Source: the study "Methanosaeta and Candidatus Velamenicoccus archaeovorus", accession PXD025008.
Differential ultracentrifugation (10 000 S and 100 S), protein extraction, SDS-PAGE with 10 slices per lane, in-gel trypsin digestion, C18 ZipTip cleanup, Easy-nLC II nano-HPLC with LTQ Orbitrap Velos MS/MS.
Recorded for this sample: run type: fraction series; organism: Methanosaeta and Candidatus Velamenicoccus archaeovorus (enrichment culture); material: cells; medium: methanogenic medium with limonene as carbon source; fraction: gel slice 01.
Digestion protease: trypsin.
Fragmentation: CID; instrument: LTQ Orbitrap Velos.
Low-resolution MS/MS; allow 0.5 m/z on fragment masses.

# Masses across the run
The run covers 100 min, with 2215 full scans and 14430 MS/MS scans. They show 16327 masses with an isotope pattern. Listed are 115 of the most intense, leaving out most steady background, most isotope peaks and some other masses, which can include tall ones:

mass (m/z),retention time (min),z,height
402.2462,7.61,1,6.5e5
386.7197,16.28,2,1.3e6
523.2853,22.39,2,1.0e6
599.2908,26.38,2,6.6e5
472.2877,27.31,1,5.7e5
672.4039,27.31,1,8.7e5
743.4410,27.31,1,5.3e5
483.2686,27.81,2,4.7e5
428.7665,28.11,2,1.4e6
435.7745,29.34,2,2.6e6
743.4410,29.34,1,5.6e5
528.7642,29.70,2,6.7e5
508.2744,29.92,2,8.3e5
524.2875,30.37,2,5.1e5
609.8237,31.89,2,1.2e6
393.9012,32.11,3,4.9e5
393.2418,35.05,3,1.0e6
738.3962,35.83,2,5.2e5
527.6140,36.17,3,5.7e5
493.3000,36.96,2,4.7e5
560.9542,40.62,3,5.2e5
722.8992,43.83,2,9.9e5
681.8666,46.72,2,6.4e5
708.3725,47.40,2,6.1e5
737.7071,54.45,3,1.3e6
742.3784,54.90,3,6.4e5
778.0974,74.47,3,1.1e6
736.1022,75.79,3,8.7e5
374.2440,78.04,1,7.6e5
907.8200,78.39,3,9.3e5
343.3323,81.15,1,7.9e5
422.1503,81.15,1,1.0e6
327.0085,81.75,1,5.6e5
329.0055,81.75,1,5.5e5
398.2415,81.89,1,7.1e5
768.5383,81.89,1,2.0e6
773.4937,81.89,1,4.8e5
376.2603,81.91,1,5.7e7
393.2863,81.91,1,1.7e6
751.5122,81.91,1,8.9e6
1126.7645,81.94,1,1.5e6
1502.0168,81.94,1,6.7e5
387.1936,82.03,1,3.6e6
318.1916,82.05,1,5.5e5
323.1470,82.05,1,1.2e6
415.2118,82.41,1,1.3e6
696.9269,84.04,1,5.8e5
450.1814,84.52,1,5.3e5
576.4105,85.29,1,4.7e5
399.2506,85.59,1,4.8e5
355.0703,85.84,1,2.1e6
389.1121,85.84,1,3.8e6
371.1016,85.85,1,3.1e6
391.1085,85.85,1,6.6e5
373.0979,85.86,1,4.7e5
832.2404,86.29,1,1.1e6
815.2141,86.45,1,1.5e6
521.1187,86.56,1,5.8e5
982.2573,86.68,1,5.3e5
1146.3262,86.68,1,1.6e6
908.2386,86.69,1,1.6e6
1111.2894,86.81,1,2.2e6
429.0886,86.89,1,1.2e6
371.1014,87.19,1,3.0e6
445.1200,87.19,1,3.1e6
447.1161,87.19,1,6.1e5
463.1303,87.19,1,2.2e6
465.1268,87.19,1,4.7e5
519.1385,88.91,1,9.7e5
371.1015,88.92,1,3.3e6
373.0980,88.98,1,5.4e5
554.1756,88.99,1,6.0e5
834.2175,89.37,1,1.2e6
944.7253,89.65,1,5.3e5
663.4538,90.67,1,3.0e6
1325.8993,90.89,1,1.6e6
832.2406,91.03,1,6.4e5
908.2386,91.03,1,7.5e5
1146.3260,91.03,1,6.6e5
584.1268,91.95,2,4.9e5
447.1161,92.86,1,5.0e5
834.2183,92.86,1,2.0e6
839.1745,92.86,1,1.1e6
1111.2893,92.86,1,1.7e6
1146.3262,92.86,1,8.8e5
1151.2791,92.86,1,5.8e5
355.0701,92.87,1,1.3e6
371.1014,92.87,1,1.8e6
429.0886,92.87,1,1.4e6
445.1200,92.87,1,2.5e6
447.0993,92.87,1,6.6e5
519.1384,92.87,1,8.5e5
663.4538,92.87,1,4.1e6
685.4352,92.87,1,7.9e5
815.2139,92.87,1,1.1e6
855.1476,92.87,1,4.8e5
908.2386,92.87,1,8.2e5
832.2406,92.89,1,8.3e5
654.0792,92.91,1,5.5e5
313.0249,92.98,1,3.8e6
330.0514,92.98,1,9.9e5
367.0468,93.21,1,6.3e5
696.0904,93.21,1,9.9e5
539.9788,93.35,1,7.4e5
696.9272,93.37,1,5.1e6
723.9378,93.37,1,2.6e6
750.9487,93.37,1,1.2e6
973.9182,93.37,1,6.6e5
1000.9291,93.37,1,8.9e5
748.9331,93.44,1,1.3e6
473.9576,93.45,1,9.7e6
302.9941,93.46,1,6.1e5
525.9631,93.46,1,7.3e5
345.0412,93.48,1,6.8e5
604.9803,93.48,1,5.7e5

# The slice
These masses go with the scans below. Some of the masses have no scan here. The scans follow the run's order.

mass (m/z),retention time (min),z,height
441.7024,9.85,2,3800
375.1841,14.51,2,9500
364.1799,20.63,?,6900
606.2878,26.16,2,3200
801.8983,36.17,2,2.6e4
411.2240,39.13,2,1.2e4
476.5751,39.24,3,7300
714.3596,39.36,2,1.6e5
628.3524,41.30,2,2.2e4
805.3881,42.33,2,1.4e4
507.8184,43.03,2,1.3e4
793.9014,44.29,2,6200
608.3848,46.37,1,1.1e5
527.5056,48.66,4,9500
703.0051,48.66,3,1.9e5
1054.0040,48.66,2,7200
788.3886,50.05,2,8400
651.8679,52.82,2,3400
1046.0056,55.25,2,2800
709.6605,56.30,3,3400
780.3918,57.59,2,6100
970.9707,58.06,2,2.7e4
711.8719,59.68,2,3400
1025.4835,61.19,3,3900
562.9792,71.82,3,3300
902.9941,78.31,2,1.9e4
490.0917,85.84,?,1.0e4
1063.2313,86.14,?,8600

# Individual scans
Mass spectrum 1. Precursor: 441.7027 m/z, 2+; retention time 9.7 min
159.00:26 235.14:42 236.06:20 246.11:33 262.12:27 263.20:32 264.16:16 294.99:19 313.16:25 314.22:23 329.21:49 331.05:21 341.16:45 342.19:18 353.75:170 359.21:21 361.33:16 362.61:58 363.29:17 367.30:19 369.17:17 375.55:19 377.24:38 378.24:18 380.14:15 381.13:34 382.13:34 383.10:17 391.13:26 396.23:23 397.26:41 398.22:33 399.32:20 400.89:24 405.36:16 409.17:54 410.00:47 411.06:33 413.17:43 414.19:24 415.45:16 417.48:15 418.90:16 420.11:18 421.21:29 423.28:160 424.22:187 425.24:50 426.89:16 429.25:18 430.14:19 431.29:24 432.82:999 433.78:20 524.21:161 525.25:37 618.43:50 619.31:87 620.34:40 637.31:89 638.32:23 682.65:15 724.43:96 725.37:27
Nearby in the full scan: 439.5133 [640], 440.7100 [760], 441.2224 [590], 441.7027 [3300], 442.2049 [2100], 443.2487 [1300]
Assignment: TGSLDM(+15.99)SR
Probability: 0.99
Also possible: none
Peak assignments:
| m/z | ion |
|---|---|
| 432.82 | parent-H2O 2+ |
| 353.75 | y6-H2O 2+ |
| 524.21 | y4 |
| 724.43 | y6 |
| 637.31 | y5 |
| 619.31 | y5-H2O |
| 409.17 | y3 |
| 341.16 | b4-H2O |
| 525.25 | y4 13C |
| 246.11 | b3 |
| 725.37 | y6 13C |
| 262.12 | y2 |
| 159.00 | b2 |
| 638.32 | y5 13C |
| 359.21 | b4 |

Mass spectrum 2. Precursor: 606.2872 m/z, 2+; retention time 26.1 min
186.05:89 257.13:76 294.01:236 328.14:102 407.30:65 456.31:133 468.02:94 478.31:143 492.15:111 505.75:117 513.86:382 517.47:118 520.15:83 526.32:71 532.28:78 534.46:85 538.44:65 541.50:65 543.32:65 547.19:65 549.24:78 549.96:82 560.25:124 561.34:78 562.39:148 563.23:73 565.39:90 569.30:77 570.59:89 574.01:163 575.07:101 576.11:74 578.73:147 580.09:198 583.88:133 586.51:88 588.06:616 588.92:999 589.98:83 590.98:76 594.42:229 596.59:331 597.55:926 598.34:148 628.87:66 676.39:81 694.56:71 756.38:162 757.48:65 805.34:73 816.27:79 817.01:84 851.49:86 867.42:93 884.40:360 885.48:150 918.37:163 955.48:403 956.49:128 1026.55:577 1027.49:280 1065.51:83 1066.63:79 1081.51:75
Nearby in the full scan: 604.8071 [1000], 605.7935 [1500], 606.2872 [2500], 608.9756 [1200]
Assignment: GQAAQM(+15.99)SDIFK
Probability: 0.98
Also possible: none
Peak assignments:
| m/z | ion |
|---|---|
| 597.55 | parent-H2O 2+ |
| 1026.55 | y9 |
| 955.48 | y8 |
| 513.86 | y9 2+ |
| 884.40 | y7 |
| 1027.49 | y9 13C |
| 918.37 | b9 |
| 756.38 | y6 |
| 885.48 | y7 13C |
| 478.31 | y8 2+ |
| 456.31 | b5 |
| 956.49 | y8 13C |
| 328.14 | b4 |
| 867.42 | y7-NH3 |
| 186.05 | b2 |
| 1065.51 | b10 |
| 257.13 | b3 |
| 805.34 | b8 |
| 407.30 | y3 |
| 757.48 | y6 13C |

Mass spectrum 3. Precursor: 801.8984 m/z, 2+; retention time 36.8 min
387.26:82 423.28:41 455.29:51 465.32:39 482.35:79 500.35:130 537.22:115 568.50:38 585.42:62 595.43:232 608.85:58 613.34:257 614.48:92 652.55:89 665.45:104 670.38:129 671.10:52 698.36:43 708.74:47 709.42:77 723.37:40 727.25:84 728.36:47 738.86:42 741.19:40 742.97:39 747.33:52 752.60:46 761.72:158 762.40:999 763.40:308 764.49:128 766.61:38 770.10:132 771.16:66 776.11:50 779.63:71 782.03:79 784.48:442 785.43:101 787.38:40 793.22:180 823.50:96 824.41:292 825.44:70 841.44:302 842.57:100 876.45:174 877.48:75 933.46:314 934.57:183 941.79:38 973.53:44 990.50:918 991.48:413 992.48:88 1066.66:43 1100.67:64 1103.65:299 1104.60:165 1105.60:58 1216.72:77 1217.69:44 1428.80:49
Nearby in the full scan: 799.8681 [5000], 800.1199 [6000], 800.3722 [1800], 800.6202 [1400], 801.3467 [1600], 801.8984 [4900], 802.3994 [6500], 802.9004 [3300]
Assignment: GTDILLGGNPQNM(+15.99)TR
Probability: 0.99
Also possible: none
Peak assignments:
| m/z | ion |
|---|---|
| 762.40 | y6 |
| 990.50 | y9 |
| 991.48 | y9 13C |
| 933.46 | y8 |
| 763.40 | y6 13C |
| 841.44 | b9 |
| 1103.65 | y10 |
| 824.41 | b9-NH3 |
| 613.34 | b6 |
| 595.43 | b6-H2O |
| 934.57 | y8 13C |
| 793.22 | parent-H2O 2+ |
| 876.45 | y7 |
| 1104.60 | y10 13C |
| 500.35 | b5 |
| 670.38 | b7 |
| 537.22 | y4 |
| 665.45 | y5 or y12 2+ |
| 842.57 | b9 13C |
| 823.50 | b9-H2O |
| 614.48 | b6 13C |
| 652.55 | b7-H2O |
| 387.26 | b4 |
| 482.35 | b5-H2O |
| 1216.72 | y11 |
| 709.42 | b8-H2O |
| 877.48 | y7 13C |
| 825.44 | b9-NH3 13C |
| 585.42 | a6 |
| 608.85 | y11 2+ |
| 1428.80 | b14 |
| 973.53 | y9-NH3 |
| 1217.69 | y11 13C |
| 1066.66 | b11 |
| 423.28 | y3 |

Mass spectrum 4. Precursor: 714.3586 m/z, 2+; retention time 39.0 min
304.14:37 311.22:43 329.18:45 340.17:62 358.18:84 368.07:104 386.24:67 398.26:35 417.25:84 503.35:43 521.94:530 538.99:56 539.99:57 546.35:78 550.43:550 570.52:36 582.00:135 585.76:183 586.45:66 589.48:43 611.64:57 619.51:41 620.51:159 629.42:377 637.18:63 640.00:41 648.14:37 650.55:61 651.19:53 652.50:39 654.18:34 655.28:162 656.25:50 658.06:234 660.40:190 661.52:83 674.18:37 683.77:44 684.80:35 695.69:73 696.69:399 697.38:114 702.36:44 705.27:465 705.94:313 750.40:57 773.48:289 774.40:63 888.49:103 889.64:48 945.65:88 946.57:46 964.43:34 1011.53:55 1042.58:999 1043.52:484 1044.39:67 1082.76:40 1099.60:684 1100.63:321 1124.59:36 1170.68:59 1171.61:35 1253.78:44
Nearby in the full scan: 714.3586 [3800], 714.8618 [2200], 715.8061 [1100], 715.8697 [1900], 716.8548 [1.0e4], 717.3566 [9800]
Assignment: IGSAGPGDLNELER
Probability: 0.99
Also possible: none
Peak assignments:
| m/z | ion |
|---|---|
| 1042.58 | y9 |
| 1099.60 | y10 |
| 550.43 | y10 2+ |
| 521.94 | y9 2+ |
| 1043.52 | y9 13C |
| 705.27 | parent-H2O 2+ |
| 629.42 | y12 2+ |
| 1100.63 | y10 13C |
| 773.48 | y6 |
| 658.06 | y13 2+ |
| 660.40 | y5 |
| 585.76 | y11 2+ |
| 655.28 | b8 |
| 620.51 | y12-H2O 2+ |
| 888.49 | y7 |
| 945.65 | y8 |
| 417.25 | y3 |
| 358.18 | a5 |
| 661.52 | y5 13C |
| 546.35 | y4 |
| 386.24 | b5 |
| 774.40 | y6 13C |
| 1170.68 | y11 |
| 750.40 | b9-H2O |
| 1011.53 | b11 |
| 656.25 | b8 13C |
| 889.64 | y7 13C |
| 946.57 | y8 13C |
| 329.18 | b4 |
| 1253.78 | b13 |
| 311.22 | b4-H2O |
| 304.14 | y2 |
| 1124.59 | b12 |
| 1171.61 | y11 13C |

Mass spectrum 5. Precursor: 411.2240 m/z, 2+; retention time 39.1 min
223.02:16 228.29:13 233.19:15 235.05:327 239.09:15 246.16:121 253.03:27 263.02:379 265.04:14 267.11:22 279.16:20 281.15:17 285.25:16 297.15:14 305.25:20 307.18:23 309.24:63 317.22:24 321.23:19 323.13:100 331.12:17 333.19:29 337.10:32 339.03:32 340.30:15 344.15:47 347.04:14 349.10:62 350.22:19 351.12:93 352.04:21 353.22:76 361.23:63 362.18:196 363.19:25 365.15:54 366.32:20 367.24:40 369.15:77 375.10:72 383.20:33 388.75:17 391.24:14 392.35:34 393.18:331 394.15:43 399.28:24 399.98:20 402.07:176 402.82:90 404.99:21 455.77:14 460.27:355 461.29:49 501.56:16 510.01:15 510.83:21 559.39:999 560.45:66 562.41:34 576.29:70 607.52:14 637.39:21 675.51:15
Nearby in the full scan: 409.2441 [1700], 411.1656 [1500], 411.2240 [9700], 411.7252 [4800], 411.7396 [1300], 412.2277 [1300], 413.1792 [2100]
Assignment: DFVVDVK
Probability: 0.99
Also possible: none
Peak assignments:
| m/z | ion |
|---|---|
| 559.39 | y5 |
| 263.02 | b2 |
| 460.27 | y4 |
| 235.05 | a2 |
| 362.18 | b3 |
| 402.07 | parent-H2O 2+ |
| 246.16 | y2 |
| 576.29 | b5 |
| 560.45 | y5 13C |
| 361.23 | y3 |
| 461.29 | b4 |
| 363.19 | b3 13C |

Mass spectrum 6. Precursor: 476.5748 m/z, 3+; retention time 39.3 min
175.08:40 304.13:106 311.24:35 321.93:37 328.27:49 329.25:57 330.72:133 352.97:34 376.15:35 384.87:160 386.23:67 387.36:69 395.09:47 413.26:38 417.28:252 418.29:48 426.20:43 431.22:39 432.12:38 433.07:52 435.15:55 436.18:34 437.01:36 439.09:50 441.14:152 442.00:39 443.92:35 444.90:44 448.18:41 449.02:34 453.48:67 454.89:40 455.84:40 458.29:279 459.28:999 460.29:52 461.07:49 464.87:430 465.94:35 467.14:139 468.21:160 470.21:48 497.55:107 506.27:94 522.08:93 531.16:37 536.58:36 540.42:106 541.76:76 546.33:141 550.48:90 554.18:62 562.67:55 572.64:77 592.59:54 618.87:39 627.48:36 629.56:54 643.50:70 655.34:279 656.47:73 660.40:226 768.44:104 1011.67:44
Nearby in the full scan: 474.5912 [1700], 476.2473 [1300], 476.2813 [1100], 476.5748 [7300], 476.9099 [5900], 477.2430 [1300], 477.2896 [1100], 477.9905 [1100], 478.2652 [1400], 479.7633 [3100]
Same neutral mass as scan 4, at another charge and at about the same time. Shared peaks include that scan's b5, b8, y2, y3, y4, y5, y9 2+ and y10 2+.
Assignment: IGSAGPGDLNELER
Probability: 0.99
Also possible: none
Peak assignments:
| m/z | ion |
|---|---|
| 655.34 | b8 |
| 417.28 | y3 |
| 660.40 | y5 |
| 384.87 | b9 2+ |
| 546.33 | y4 |
| 330.72 | y5 2+ |
| 497.55 | b11-H2O 2+ |
| 540.42 | b7 |
| 304.13 | y2 |
| 768.44 | b9 |
| 506.27 | b11 2+ |
| 522.08 | y9 2+ |
| 550.48 | y10 2+ |
| 656.47 | b8 13C |
| 386.23 | b5 |
| 329.25 | b4 |
| 328.27 | b8 2+ |
| 418.29 | y3 13C |
| 444.90 | y7 2+ |
| 175.08 | y1 |
| 311.24 | b4-H2O |

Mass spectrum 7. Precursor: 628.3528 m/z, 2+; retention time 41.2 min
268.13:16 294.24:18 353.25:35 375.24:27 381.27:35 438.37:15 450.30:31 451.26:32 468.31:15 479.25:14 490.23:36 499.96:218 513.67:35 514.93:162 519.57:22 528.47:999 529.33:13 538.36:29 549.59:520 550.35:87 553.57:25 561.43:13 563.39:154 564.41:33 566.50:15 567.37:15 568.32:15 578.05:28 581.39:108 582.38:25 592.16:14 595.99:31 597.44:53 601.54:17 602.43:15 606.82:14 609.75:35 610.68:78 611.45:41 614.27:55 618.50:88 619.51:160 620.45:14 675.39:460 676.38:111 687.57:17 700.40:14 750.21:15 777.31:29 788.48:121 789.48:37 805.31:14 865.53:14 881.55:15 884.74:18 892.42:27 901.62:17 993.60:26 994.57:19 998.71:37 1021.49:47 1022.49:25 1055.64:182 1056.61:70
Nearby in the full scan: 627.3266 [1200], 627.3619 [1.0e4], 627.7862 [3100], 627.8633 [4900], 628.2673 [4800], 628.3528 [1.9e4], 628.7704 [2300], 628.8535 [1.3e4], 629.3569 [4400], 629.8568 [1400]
Assignment: TVGPLLGQDSIR
Probability: 0.99
Also possible: none
Peak assignments:
| m/z | ion |
|---|---|
| 528.47 | y10 2+ |
| 675.39 | y6 |
| 499.96 | y9 2+ |
| 1055.64 | y10 |
| 619.51 | parent-H2O 2+ |
| 563.39 | b6-H2O |
| 788.48 | y7 |
| 676.38 | y6 13C |
| 581.39 | b6 |
| 618.50 | y5 |
| 1056.61 | y10 13C |
| 998.71 | y9 |
| 789.48 | y7 13C |
| 490.23 | y4 |
| 450.30 | b5-H2O |
| 578.05 | y11 2+ |
| 375.24 | y3 |
| 582.38 | b6 13C |
| 881.55 | b9 |

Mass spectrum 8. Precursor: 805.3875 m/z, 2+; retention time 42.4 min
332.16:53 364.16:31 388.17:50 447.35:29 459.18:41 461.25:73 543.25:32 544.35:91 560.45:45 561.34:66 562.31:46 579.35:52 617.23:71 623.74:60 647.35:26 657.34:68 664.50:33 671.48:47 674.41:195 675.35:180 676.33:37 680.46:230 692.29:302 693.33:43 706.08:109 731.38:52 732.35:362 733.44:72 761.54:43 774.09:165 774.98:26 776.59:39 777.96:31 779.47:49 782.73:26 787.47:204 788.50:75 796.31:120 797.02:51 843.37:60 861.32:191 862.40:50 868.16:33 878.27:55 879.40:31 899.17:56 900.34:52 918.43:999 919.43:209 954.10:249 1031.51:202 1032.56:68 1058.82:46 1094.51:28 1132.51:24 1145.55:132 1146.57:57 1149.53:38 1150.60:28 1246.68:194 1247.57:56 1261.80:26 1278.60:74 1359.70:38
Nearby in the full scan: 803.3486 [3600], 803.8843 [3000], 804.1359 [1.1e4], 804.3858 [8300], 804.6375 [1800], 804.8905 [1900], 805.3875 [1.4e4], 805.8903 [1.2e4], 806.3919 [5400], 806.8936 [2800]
Assignment: SYLTNIGEN(+0.98)GVENAK
Probability: 0.85
Also possible: none
Peak assignments:
| m/z | ion |
|---|---|
| 918.43 | y9 |
| 732.35 | y7 |
| 692.29 | b6 |
| 680.46 | y13 2+ |
| 919.43 | y9 13C |
| 1031.51 | y10 |
| 674.41 | b6-H2O |
| 1246.68 | y12 |
| 861.32 | y8 |
| 1145.55 | y11 |
| 796.31 | parent-H2O 2+ |
| 1278.60 | b12 |
| 461.25 | y4 |
| 733.44 | y7 13C |
| 617.23 | y6 |
| 561.34 | b5-H2O |
| 843.37 | y8-H2O |
| 1146.57 | y11 13C |
| 1247.57 | y12 13C |
| 332.16 | y3 |
| 579.35 | b5 |
| 731.38 | b7-H2O |
| 862.40 | y8 13C |
| 560.45 | y5 |
| 693.33 | b6 13C |
| 1149.53 | b11 |
| 1359.70 | y13 |
| 543.25 | y5-NH3 |
| 364.16 | b3 |
| 447.35 | b4-H2O |
| 1150.60 | b11 13C |
| 1132.51 | b11-NH3 |

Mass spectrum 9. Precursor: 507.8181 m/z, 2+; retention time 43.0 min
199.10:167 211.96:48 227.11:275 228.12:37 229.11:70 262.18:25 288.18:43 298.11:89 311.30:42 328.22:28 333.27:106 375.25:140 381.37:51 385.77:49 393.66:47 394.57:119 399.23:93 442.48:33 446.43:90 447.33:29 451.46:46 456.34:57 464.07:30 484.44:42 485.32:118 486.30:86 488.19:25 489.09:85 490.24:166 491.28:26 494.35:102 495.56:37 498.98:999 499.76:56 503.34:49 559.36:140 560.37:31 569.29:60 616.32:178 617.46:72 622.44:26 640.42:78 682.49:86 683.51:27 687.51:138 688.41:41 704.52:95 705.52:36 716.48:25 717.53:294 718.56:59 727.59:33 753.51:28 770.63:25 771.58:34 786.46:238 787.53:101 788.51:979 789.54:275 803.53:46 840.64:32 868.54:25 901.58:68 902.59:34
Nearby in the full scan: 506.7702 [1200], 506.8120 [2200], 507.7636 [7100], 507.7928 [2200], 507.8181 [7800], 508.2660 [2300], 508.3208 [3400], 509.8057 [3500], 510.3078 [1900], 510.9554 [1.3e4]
Assignment: LLATLQSLR
Probability: 0.99
Also possible: none
Peak assignments:
| m/z | ion |
|---|---|
| 498.98 | parent-H2O 2+ |
| 788.51 | y7 |
| 717.53 | y6 |
| 789.54 | y7 13C |
| 227.11 | b2 |
| 616.32 | y5 |
| 199.10 | a2 |
| 375.25 | y3 |
| 485.32 | y4-H2O |
| 494.35 | b5-H2O |
| 399.23 | b4 |
| 298.11 | b3 |
| 640.42 | b6 |
| 617.46 | y5 13C |
| 901.58 | y8 |
| 718.56 | y6 13C |
| 381.37 | b4-H2O |
| 503.34 | y4 |
| 288.18 | y2 |
| 902.59 | y8 13C |
| 727.59 | b7 |
| 840.64 | b8 |
| 622.44 | b6-H2O |

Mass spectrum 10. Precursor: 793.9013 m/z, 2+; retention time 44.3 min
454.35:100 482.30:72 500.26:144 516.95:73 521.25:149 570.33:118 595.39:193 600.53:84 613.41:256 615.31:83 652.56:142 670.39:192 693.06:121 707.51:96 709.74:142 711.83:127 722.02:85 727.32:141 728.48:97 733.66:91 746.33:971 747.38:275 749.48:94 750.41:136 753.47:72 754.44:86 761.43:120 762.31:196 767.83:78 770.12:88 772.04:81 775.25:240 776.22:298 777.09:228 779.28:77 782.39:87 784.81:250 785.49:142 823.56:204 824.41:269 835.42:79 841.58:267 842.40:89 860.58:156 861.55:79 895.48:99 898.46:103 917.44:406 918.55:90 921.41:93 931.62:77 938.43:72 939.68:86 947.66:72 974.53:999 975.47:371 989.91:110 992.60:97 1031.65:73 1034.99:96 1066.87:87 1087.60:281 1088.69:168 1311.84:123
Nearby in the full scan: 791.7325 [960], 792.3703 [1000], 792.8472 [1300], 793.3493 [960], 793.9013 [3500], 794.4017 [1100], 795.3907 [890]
Compared with scan 3, the neutral mass is about 15.99 Da lighter. Recurring here: that scan's b5, b6, b7 and b9. Shifted by that mass: that scan's y4 to 521.25, y6 to 746.33, y8 to 917.44, y9 to 974.53, y10 to 1087.60.
Assignment: GTDILLGGNPQNMTR
Probability: 0.99
Also possible: none
Peak assignments:
| m/z | ion |
|---|---|
| 974.53 | y9 |
| 746.33 | y6 |
| 917.44 | y8 |
| 975.47 | y9 13C |
| 1087.60 | y10 |
| 747.38 | y6 13C |
| 824.41 | b9-NH3 |
| 841.58 | b9 |
| 613.41 | b6 |
| 784.81 | parent-H2O 2+ |
| 595.39 | b6-H2O |
| 670.39 | b7 |
| 1088.69 | y10 13C |
| 521.25 | y4 |
| 500.26 | b5 |
| 727.32 | b8 |
| 921.41 | b10-NH3 |
| 918.55 | y8 13C |
| 938.43 | b10 |
| 482.30 | b5-H2O |

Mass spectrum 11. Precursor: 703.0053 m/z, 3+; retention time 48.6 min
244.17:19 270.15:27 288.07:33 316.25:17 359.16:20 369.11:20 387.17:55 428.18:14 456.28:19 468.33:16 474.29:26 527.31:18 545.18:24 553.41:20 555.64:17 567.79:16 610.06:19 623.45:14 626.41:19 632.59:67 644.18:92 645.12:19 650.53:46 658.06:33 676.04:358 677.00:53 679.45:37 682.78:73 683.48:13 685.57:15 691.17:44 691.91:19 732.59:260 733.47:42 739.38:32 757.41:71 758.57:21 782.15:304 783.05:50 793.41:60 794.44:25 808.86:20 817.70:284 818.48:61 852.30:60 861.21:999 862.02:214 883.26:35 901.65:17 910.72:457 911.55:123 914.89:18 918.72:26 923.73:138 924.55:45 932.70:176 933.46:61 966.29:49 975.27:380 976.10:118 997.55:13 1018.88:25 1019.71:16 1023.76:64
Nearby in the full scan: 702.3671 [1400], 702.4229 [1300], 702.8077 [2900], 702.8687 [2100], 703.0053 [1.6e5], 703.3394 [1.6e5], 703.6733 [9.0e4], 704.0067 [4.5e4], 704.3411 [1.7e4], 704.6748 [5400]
Assignment: ASEVSAVLSEHGFSEM(+15.99)SVPK
Probability: 0.99
Also possible: none
Peak assignments:
| m/z | ion |
|---|---|
| 861.21 | y16 2+ |
| 910.72 | y17 2+ |
| 975.27 | y18 2+ |
| 676.04 | y12 2+ |
| 782.15 | y14 2+ |
| 817.70 | y15 2+ |
| 732.59 | y13 2+ |
| 932.70 | b18 2+ |
| 923.73 | b18-H2O 2+ |
| 644.18 | b7 |
| 757.41 | b8 |
| 793.41 | y7 |
| 387.17 | b4 |
| 288.07 | b3 |
| 658.06 | b13 2+ |
| 739.38 | b8-H2O |
| 270.15 | b3-H2O |
| 474.29 | b5 |
| 794.44 | y7 13C |
| 545.18 | b6 |
| 758.57 | b8 13C |
| 645.12 | b7 13C |

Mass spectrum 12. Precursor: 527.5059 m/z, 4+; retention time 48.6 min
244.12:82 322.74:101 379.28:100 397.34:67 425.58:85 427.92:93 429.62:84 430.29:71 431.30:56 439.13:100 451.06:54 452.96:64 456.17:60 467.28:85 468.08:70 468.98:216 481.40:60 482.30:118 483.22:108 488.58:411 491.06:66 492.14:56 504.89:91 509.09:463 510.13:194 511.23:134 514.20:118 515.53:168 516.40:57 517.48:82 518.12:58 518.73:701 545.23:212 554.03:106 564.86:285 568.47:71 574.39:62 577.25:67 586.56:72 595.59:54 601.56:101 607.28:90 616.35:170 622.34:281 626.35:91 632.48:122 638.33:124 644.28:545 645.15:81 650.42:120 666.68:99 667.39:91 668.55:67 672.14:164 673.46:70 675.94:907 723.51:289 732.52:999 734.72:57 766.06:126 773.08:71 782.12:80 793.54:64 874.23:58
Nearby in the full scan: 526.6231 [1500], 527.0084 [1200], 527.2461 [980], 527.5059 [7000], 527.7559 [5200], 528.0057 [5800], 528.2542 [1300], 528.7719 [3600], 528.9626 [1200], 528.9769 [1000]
The same neutral mass as scan 11, in a different charge state and at about the same time. Shared peaks include scan 11's b6, b7, y7, y12 2+, y13 2+ and y14 2+.
Assignment: ASEVSAVLSEHGFSEM(+15.99)SVPK
Probability: 0.99
Also possible: none
Peak assignments:
| m/z | ion |
|---|---|
| 732.52 | y13 2+ |
| 675.94 | y12 2+ |
| 644.28 | b7 |
| 488.58 | y13 3+ |
| 545.23 | b6 |
| 766.06 | b15 2+ |
| 632.48 | y11 2+ |
| 626.35 | b7-H2O |
| 244.12 | y2 |
| 645.15 | b7 13C |
| 782.12 | y14 2+ |
| 430.29 | y4 |
| 397.34 | y7 2+ |
| 577.25 | y5 |
| 793.54 | y7 |
| 456.17 | b5-H2O |

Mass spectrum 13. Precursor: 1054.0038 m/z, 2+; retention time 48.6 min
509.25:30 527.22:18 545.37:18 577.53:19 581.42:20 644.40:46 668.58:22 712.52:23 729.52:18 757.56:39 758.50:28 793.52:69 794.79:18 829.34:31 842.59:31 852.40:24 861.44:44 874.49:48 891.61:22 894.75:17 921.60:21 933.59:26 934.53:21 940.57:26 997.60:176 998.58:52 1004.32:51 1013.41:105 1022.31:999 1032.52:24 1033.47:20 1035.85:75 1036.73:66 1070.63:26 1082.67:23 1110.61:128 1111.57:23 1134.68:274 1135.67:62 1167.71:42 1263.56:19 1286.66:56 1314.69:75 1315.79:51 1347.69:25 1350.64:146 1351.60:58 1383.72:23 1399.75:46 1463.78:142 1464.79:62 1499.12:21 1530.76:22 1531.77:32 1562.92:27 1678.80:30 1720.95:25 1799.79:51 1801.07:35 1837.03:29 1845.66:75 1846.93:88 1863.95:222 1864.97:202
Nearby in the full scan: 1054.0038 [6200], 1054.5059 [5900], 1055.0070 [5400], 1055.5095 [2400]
Same neutral mass as scan 11, at another charge and at about the same time. The peaks in common include that scan's b6, b7, b8 and y7.
Assignment: ASEVSAVLSEHGFSEM(+15.99)SVPK
Probability: 0.99
Also possible: none
Peak assignments:
| m/z | ion |
|---|---|
| 1134.68 | y10 |
| 1863.95 | b18 |
| 1864.97 | b18 13C |
| 997.60 | y9 |
| 1350.64 | y12 |
| 1463.78 | y13 |
| 1110.61 | b11 |
| 1846.93 | b18-NH3 |
| 1314.69 | b13 |
| 793.52 | y7 |
| 1135.67 | y10 13C |
| 1464.79 | y13 13C |
| 1351.60 | y12 13C |
| 998.58 | y9 13C |
| 1315.79 | b13 13C |
| 644.40 | b7 |
| 1167.71 | b12 |
| 757.56 | b8 |
| 1562.92 | y14 |
| 940.57 | y8 |
| 1720.95 | y16 |
| 1082.67 | a11 |
| 1383.72 | b14-H2O |
| 1111.57 | b11 13C |
| 1530.76 | b15 |
| 577.53 | y5 |
| 729.52 | a8 |
| 545.37 | b6 |

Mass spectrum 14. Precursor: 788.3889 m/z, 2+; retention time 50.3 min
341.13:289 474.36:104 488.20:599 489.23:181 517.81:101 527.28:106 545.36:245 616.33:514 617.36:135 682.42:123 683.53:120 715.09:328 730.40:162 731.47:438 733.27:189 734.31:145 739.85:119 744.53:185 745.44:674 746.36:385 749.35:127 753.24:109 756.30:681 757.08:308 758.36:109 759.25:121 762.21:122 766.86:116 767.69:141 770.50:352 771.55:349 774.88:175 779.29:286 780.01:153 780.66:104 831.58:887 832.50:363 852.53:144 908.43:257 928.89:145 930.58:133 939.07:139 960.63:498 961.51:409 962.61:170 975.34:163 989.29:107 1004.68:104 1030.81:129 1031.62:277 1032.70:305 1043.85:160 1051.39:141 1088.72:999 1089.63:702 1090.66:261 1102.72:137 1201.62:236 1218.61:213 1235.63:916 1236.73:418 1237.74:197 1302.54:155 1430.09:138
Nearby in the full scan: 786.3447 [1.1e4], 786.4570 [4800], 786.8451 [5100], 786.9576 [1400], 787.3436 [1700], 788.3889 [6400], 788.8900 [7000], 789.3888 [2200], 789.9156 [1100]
Assignment: DPGAFGAEPM(+15.99)IVEVK
Probability: 0.99
Also possible: none
Peak assignments:
| m/z | ion |
|---|---|
| 1088.72 | y10 |
| 1235.63 | y11 |
| 831.58 | y7 |
| 1089.63 | y10 13C |
| 745.44 | b8 |
| 488.20 | b5 |
| 616.33 | b7 |
| 960.63 | y8 |
| 1236.73 | y11 13C |
| 746.36 | b8 13C |
| 832.50 | y7 13C |
| 341.13 | b4 |
| 1031.62 | y9 |
| 545.36 | b6 |
| 1201.62 | b12 |
| 489.23 | b5 13C |
| 617.36 | b7 13C |
| 682.42 | y13 2+ |
| 527.28 | b6-H2O |
| 474.36 | y4 |

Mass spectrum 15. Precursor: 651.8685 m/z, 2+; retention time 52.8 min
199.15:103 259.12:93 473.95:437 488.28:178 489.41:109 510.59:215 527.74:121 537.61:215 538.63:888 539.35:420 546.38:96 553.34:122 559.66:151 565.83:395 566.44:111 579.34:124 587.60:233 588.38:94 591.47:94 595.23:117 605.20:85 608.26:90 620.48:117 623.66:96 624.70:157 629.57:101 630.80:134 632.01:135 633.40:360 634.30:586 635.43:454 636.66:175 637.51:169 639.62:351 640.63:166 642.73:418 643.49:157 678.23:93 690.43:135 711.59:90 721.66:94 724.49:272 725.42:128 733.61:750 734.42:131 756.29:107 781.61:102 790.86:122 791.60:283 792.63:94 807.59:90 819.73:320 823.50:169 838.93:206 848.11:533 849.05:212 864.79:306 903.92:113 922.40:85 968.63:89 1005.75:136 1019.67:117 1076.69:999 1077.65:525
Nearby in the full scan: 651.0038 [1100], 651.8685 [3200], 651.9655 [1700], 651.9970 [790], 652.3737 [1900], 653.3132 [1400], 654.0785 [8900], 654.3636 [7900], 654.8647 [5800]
Assignment: IIGPVVADYIDK
Probability: 0.99
Also possible: none
Peak assignments:
| m/z | ion |
|---|---|
| 1076.69 | y10 |
| 538.63 | y4 |
| 1077.65 | y10 13C |
| 642.73 | parent-H2O 2+ |
| 724.49 | y6 |
| 510.59 | y9 2+ |
| 823.50 | y7 |
| 725.42 | y6 13C |
| 579.34 | b6 |
| 1019.67 | y9 |
| 199.15 | a2 |
| 922.40 | y8 |

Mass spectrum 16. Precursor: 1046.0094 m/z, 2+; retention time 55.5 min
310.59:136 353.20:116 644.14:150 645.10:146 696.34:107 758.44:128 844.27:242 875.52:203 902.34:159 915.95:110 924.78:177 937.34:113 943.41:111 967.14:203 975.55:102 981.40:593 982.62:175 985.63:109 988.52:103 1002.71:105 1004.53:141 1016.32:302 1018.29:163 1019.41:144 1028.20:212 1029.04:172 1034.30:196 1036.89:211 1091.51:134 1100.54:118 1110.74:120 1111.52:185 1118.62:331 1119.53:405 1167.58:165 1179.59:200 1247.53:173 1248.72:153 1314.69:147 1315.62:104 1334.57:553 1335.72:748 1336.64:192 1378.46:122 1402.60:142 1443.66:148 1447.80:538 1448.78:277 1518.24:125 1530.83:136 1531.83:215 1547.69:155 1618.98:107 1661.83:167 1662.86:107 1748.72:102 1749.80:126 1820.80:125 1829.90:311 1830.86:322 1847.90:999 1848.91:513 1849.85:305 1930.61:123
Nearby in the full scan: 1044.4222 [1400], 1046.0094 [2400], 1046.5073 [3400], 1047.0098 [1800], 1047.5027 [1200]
Compared with scan 13, the neutral mass is about 15.99 Da lighter. Shared peaks include that scan's b7, b11, b12, b13 and b15. Shifted by that mass: that scan's b18 to 1847.90, y9 to 981.40, y10 to 1118.62, y12 to 1334.57, y13 to 1447.80.
Assignment: ASEVSAVLSEHGFSEMSVPK
Probability: 0.99
Also possible: none
Peak assignments:
| m/z | ion |
|---|---|
| 1847.90 | b18 |
| 981.40 | y9 |
| 1334.57 | y12 |
| 1447.80 | y13 |
| 1848.91 | b18 13C |
| 1118.62 | y10 |
| 1830.86 | b18-H2O 13C |
| 1829.90 | b18-H2O |
| 1448.78 | y13 13C |
| 844.27 | b9 or y16-H2O 2+ |
| 1036.89 | parent-H2O 2+ |
| 967.14 | y18 2+ |
| 924.78 | y8 or b18 2+ |
| 1247.53 | y11 |
| 1661.83 | b16 |
| 1167.58 | b12 |
| 1248.72 | y11 13C |
| 644.14 | b7 |
| 1314.69 | b13 |
| 1530.83 | b15 |
| 1749.80 | b17 13C |
| 1110.74 | b11 |
| 1100.54 | y10-H2O |
| 1662.86 | b16 13C |
| 1315.62 | b13 13C |
| 1748.72 | b17 |

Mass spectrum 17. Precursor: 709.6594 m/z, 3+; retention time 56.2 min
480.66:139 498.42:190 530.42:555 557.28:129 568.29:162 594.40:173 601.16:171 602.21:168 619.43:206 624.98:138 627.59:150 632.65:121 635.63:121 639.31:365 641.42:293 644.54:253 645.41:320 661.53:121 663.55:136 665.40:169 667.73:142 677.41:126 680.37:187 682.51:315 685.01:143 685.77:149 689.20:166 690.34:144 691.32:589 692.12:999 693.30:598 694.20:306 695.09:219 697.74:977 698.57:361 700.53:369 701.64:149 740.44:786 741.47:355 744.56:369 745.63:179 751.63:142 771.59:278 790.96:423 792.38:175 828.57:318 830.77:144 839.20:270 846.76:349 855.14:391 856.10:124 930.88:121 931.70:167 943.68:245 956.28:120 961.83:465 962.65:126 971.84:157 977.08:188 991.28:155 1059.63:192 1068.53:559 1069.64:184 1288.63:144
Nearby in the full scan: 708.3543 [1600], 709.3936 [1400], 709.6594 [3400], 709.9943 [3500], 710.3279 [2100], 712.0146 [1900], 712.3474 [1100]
Assignment: EM(+15.99)DNLLNNVGGDVTATYER
Probability: 0.90
Also possible: none
Peak assignments:
| m/z | ion |
|---|---|
| 740.44 | y6 |
| 1068.53 | y10 |
| 530.42 | b9 2+ |
| 639.31 | y5 |
| 741.47 | y6 13C |
| 641.42 | y12 2+ |
| 771.59 | b15-H2O 2+ |
| 619.43 | b5 |
| 1059.63 | b9 |
| 977.08 | b18 2+ |
| 1069.64 | y10 13C |
| 568.29 | y4 |
| 830.77 | b16 2+ |
| 1288.63 | b12 |

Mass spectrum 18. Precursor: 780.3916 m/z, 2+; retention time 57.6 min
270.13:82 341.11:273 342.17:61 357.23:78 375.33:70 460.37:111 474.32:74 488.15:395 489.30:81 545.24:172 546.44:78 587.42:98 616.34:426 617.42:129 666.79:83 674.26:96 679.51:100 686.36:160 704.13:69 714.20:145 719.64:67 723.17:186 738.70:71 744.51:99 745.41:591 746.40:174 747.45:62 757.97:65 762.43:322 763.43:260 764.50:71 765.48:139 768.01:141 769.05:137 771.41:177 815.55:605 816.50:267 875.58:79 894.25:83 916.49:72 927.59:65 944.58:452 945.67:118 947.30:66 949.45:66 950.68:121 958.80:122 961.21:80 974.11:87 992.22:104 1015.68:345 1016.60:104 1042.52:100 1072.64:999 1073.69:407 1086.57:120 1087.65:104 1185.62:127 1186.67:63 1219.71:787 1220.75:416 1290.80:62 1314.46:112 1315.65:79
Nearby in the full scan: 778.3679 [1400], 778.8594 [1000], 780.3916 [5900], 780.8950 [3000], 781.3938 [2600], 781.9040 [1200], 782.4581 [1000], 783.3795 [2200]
Against scan 14, the neutral mass is about 15.99 Da lighter. Shared peaks include scan 14's b4, b5, b6, b7, b8 and y4. Shifted by that mass: that scan's b12 to 1185.62, y7 to 815.55, y8 to 944.58, y9 to 1015.68, y10 to 1072.64.
Assignment: DPGAFGAEPMIVEVK
Probability: 0.99
Also possible: none
Peak assignments:
| m/z | ion |
|---|---|
| 1072.64 | y10 |
| 1219.71 | y11 |
| 815.55 | y7 |
| 745.41 | b8 |
| 944.58 | y8 |
| 616.34 | b7 |
| 1220.75 | y11 13C |
| 1073.69 | y10 13C |
| 488.15 | b5 |
| 1015.68 | y9 |
| 341.11 | b4 |
| 816.50 | y7 13C |
| 723.17 | y14 2+ |
| 771.41 | parent-H2O 2+ |
| 746.40 | b8 13C |
| 545.24 | b6 |
| 617.42 | b7 13C |
| 1185.62 | b12 |
| 1086.57 | b11 |
| 945.67 | y8 13C |
| 460.37 | a5 |
| 1016.60 | y9 13C |
| 1087.65 | b11 13C |
| 587.42 | y5 |
| 270.13 | b3 |
| 489.30 | b5 13C |
| 357.23 | y3-H2O |
| 474.32 | y4 |
| 375.33 | y3 |
| 927.59 | y8-NH3 |
| 1186.67 | b12 13C |
| 1290.80 | y12 |

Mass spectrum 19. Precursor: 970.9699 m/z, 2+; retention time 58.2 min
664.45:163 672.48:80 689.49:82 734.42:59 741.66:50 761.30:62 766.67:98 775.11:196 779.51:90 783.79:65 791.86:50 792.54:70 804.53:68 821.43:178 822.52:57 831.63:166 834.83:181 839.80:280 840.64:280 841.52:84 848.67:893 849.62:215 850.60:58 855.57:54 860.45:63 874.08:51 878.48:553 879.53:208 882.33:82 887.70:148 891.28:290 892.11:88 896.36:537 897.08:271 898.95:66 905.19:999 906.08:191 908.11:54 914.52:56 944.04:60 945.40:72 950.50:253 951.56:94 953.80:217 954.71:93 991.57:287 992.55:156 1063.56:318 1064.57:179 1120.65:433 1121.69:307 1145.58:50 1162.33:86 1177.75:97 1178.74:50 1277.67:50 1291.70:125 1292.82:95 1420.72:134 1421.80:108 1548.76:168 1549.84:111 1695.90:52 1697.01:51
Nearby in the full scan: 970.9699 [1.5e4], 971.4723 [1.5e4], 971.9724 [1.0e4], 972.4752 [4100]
Assignment: unknown

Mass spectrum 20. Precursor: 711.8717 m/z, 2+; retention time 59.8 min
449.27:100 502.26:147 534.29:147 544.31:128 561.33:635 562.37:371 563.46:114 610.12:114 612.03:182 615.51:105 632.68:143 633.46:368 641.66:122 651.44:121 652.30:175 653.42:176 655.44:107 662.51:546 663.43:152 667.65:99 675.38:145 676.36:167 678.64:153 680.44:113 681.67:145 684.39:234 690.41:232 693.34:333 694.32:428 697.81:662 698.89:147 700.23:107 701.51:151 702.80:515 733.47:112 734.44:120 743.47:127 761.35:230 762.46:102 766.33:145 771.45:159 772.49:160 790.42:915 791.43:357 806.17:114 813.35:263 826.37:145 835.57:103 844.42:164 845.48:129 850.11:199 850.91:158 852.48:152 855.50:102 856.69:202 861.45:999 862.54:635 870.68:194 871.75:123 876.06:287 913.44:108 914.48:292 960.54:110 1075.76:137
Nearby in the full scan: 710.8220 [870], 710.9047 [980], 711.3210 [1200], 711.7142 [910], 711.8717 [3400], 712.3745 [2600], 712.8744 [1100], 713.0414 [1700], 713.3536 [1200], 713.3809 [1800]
Assignment: LSFDVAGATPFAAR
Probability: 0.99
Also possible: none
Peak assignments:
| m/z | ion |
|---|---|
| 861.45 | y9 |
| 790.42 | y8 |
| 561.33 | y5 |
| 662.51 | y6 |
| 702.80 | parent-H2O 2+ |
| 633.46 | b6 |
| 791.43 | y8 13C |
| 690.41 | b7 |
| 761.35 | b8 |
| 612.03 | y12 2+ |
| 844.42 | b9-H2O or y9-NH3 |
| 663.43 | y6 13C |
| 534.29 | a5 |
| 1075.76 | y11 |
| 544.31 | b5-H2O or y5-NH3 |
| 743.47 | b8-H2O |
| 733.47 | y7 |
| 960.54 | y10 |
| 615.51 | b6-H2O |
| 762.46 | b8 13C |

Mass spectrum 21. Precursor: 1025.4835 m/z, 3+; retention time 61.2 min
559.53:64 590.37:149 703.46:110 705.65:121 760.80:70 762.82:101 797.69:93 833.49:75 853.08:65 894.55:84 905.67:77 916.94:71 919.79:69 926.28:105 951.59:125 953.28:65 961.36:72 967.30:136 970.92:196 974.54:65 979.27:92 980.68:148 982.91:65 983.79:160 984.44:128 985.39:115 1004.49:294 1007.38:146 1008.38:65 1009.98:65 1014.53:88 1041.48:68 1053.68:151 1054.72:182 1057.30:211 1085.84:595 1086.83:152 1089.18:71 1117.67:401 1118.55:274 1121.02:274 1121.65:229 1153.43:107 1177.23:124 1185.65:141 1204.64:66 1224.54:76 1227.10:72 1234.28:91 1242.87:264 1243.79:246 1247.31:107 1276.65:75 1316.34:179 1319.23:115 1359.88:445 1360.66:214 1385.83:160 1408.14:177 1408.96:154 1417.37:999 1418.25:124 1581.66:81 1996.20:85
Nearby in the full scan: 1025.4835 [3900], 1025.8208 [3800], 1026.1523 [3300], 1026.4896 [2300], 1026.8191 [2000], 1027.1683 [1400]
Assignment: IQDSFNEAGFDWAGQKYPAM(+15.99)VLPGM(+15.99)AAK
Probability: 0.98
Also possible: none
Peak assignments:
| m/z | ion |
|---|---|
| 1417.37 | y26 2+ |
| 1085.84 | y20 2+ |
| 1359.88 | y25 2+ |
| 1117.67 | y11 |
| 1121.02 | y21 2+ |
| 1118.55 | y11 13C |
| 1242.87 | y23 2+ |
| 1057.30 | y19 2+ |
| 1054.72 | b19-H2O 2+ |
| 1316.34 | y24 2+ |
| 983.79 | y18 2+ |
| 590.37 | y6 |
| 1185.65 | y22 2+ |
| 703.46 | y7 |
| 926.28 | y17 2+ |
| 797.69 | y15 2+ |
| 905.67 | b8 |
| 1224.54 | b11 |
| 916.94 | y17-H2O 2+ |
| 974.54 | y18-H2O 2+ |
| 559.53 | y11 2+ |

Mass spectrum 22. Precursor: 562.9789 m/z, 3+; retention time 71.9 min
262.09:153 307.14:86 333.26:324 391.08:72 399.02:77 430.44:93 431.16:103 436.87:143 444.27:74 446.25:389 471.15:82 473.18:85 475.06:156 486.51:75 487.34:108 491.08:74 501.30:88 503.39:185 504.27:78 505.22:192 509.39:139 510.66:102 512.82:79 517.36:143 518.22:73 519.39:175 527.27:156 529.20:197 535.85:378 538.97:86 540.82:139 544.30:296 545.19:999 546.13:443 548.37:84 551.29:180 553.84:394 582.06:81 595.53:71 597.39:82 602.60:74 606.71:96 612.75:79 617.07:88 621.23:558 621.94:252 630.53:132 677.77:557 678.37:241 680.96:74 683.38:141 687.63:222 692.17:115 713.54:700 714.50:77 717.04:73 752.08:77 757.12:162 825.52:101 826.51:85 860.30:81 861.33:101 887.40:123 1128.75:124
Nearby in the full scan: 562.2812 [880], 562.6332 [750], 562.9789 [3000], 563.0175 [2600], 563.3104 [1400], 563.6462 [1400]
Assignment: AIQANIEM(+15.99)LGALLASR
Probability: 0.90
Also possible: none
Peak assignments:
| m/z | ion |
|---|---|
| 713.54 | b14 2+ |
| 621.23 | b12 2+ |
| 677.77 | b13 2+ |
| 446.25 | y4 |
| 333.26 | y3 |
| 687.63 | y7 |
| 529.20 | b10 2+ |
| 757.12 | b15 2+ |
| 262.09 | y2 |
| 630.53 | y6 |
| 1128.75 | b11 |
| 887.40 | b8 |
| 538.97 | y10 2+ |
| 752.08 | y14 2+ |
| 444.27 | b8 2+ |
| 595.53 | y11 2+ |

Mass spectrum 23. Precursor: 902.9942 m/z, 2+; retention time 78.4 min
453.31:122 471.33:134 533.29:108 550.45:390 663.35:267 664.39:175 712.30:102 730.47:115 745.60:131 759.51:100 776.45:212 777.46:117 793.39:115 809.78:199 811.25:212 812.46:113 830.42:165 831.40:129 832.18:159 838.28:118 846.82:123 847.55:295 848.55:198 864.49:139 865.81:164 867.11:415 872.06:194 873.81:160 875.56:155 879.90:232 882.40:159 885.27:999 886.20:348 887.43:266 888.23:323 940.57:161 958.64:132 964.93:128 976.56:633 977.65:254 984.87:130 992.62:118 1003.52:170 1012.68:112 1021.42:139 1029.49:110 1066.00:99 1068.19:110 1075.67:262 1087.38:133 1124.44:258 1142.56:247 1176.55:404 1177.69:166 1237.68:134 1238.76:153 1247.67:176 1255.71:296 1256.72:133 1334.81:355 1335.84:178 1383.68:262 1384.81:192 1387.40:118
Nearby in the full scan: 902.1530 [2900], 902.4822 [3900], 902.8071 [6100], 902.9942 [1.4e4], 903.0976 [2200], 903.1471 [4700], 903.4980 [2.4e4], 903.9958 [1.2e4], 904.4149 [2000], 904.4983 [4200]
Assignment: GLTGAASATVEALIQQFK
Probability: 0.99
Also possible: none
Peak assignments:
| m/z | ion |
|---|---|
| 976.56 | y8 |
| 1176.55 | y10 |
| 550.45 | y4 |
| 1334.81 | y12 |
| 1255.71 | b14 |
| 847.55 | y7 |
| 663.35 | y5 |
| 1075.67 | y9 |
| 1383.68 | b15 |
| 977.65 | y8 13C |
| 1142.56 | b13 |
| 776.45 | y6 |
| 848.55 | y7 13C |
| 1384.81 | b15 13C |
| 1335.84 | y12 13C |
| 1247.67 | y11 |
| 1177.69 | y10 13C |
| 940.57 | b11-H2O |
| 471.33 | b6 |
| 1237.68 | b14-H2O |
| 1256.72 | b14 13C |
| 958.64 | b11 or y8-H2O |
| 453.31 | b6-H2O |
| 777.46 | y6 13C |
| 730.47 | b9 |
| 1029.49 | b12 |
| 533.29 | y4-NH3 |
| 712.30 | b9-H2O |

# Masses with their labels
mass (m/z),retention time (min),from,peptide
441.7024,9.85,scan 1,TGSLDM(+15.99)SR
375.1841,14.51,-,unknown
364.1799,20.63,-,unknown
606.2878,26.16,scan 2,GQAAQM(+15.99)SDIFK
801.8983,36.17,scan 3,GTDILLGGNPQNM(+15.99)TR
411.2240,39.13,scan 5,DFVVDVK
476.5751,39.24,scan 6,IGSAGPGDLNELER
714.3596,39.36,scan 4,IGSAGPGDLNELER
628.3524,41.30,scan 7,TVGPLLGQDSIR
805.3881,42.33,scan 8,SYLTNIGEN(+0.98)GVENAK
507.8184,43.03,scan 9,LLATLQSLR
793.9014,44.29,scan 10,GTDILLGGNPQNMTR
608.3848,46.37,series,"likely an ethoxylated polymer, one of a series with steps of C2H4O"
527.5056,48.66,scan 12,ASEVSAVLSEHGFSEM(+15.99)SVPK
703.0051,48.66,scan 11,ASEVSAVLSEHGFSEM(+15.99)SVPK
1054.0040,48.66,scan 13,ASEVSAVLSEHGFSEM(+15.99)SVPK
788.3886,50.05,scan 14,DPGAFGAEPM(+15.99)IVEVK
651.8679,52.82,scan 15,IIGPVVADYIDK
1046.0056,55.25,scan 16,ASEVSAVLSEHGFSEMSVPK
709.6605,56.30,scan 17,EM(+15.99)DNLLNNVGGDVTATYER
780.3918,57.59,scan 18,DPGAFGAEPMIVEVK
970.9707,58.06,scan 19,unknown
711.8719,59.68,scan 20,LSFDVAGATPFAAR
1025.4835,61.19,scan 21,IQDSFNEAGFDWAGQKYPAM(+15.99)VLPGM(+15.99)AAK
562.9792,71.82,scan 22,AIQANIEM(+15.99)LGALLASR
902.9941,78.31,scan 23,GLTGAASATVEALIQQFK
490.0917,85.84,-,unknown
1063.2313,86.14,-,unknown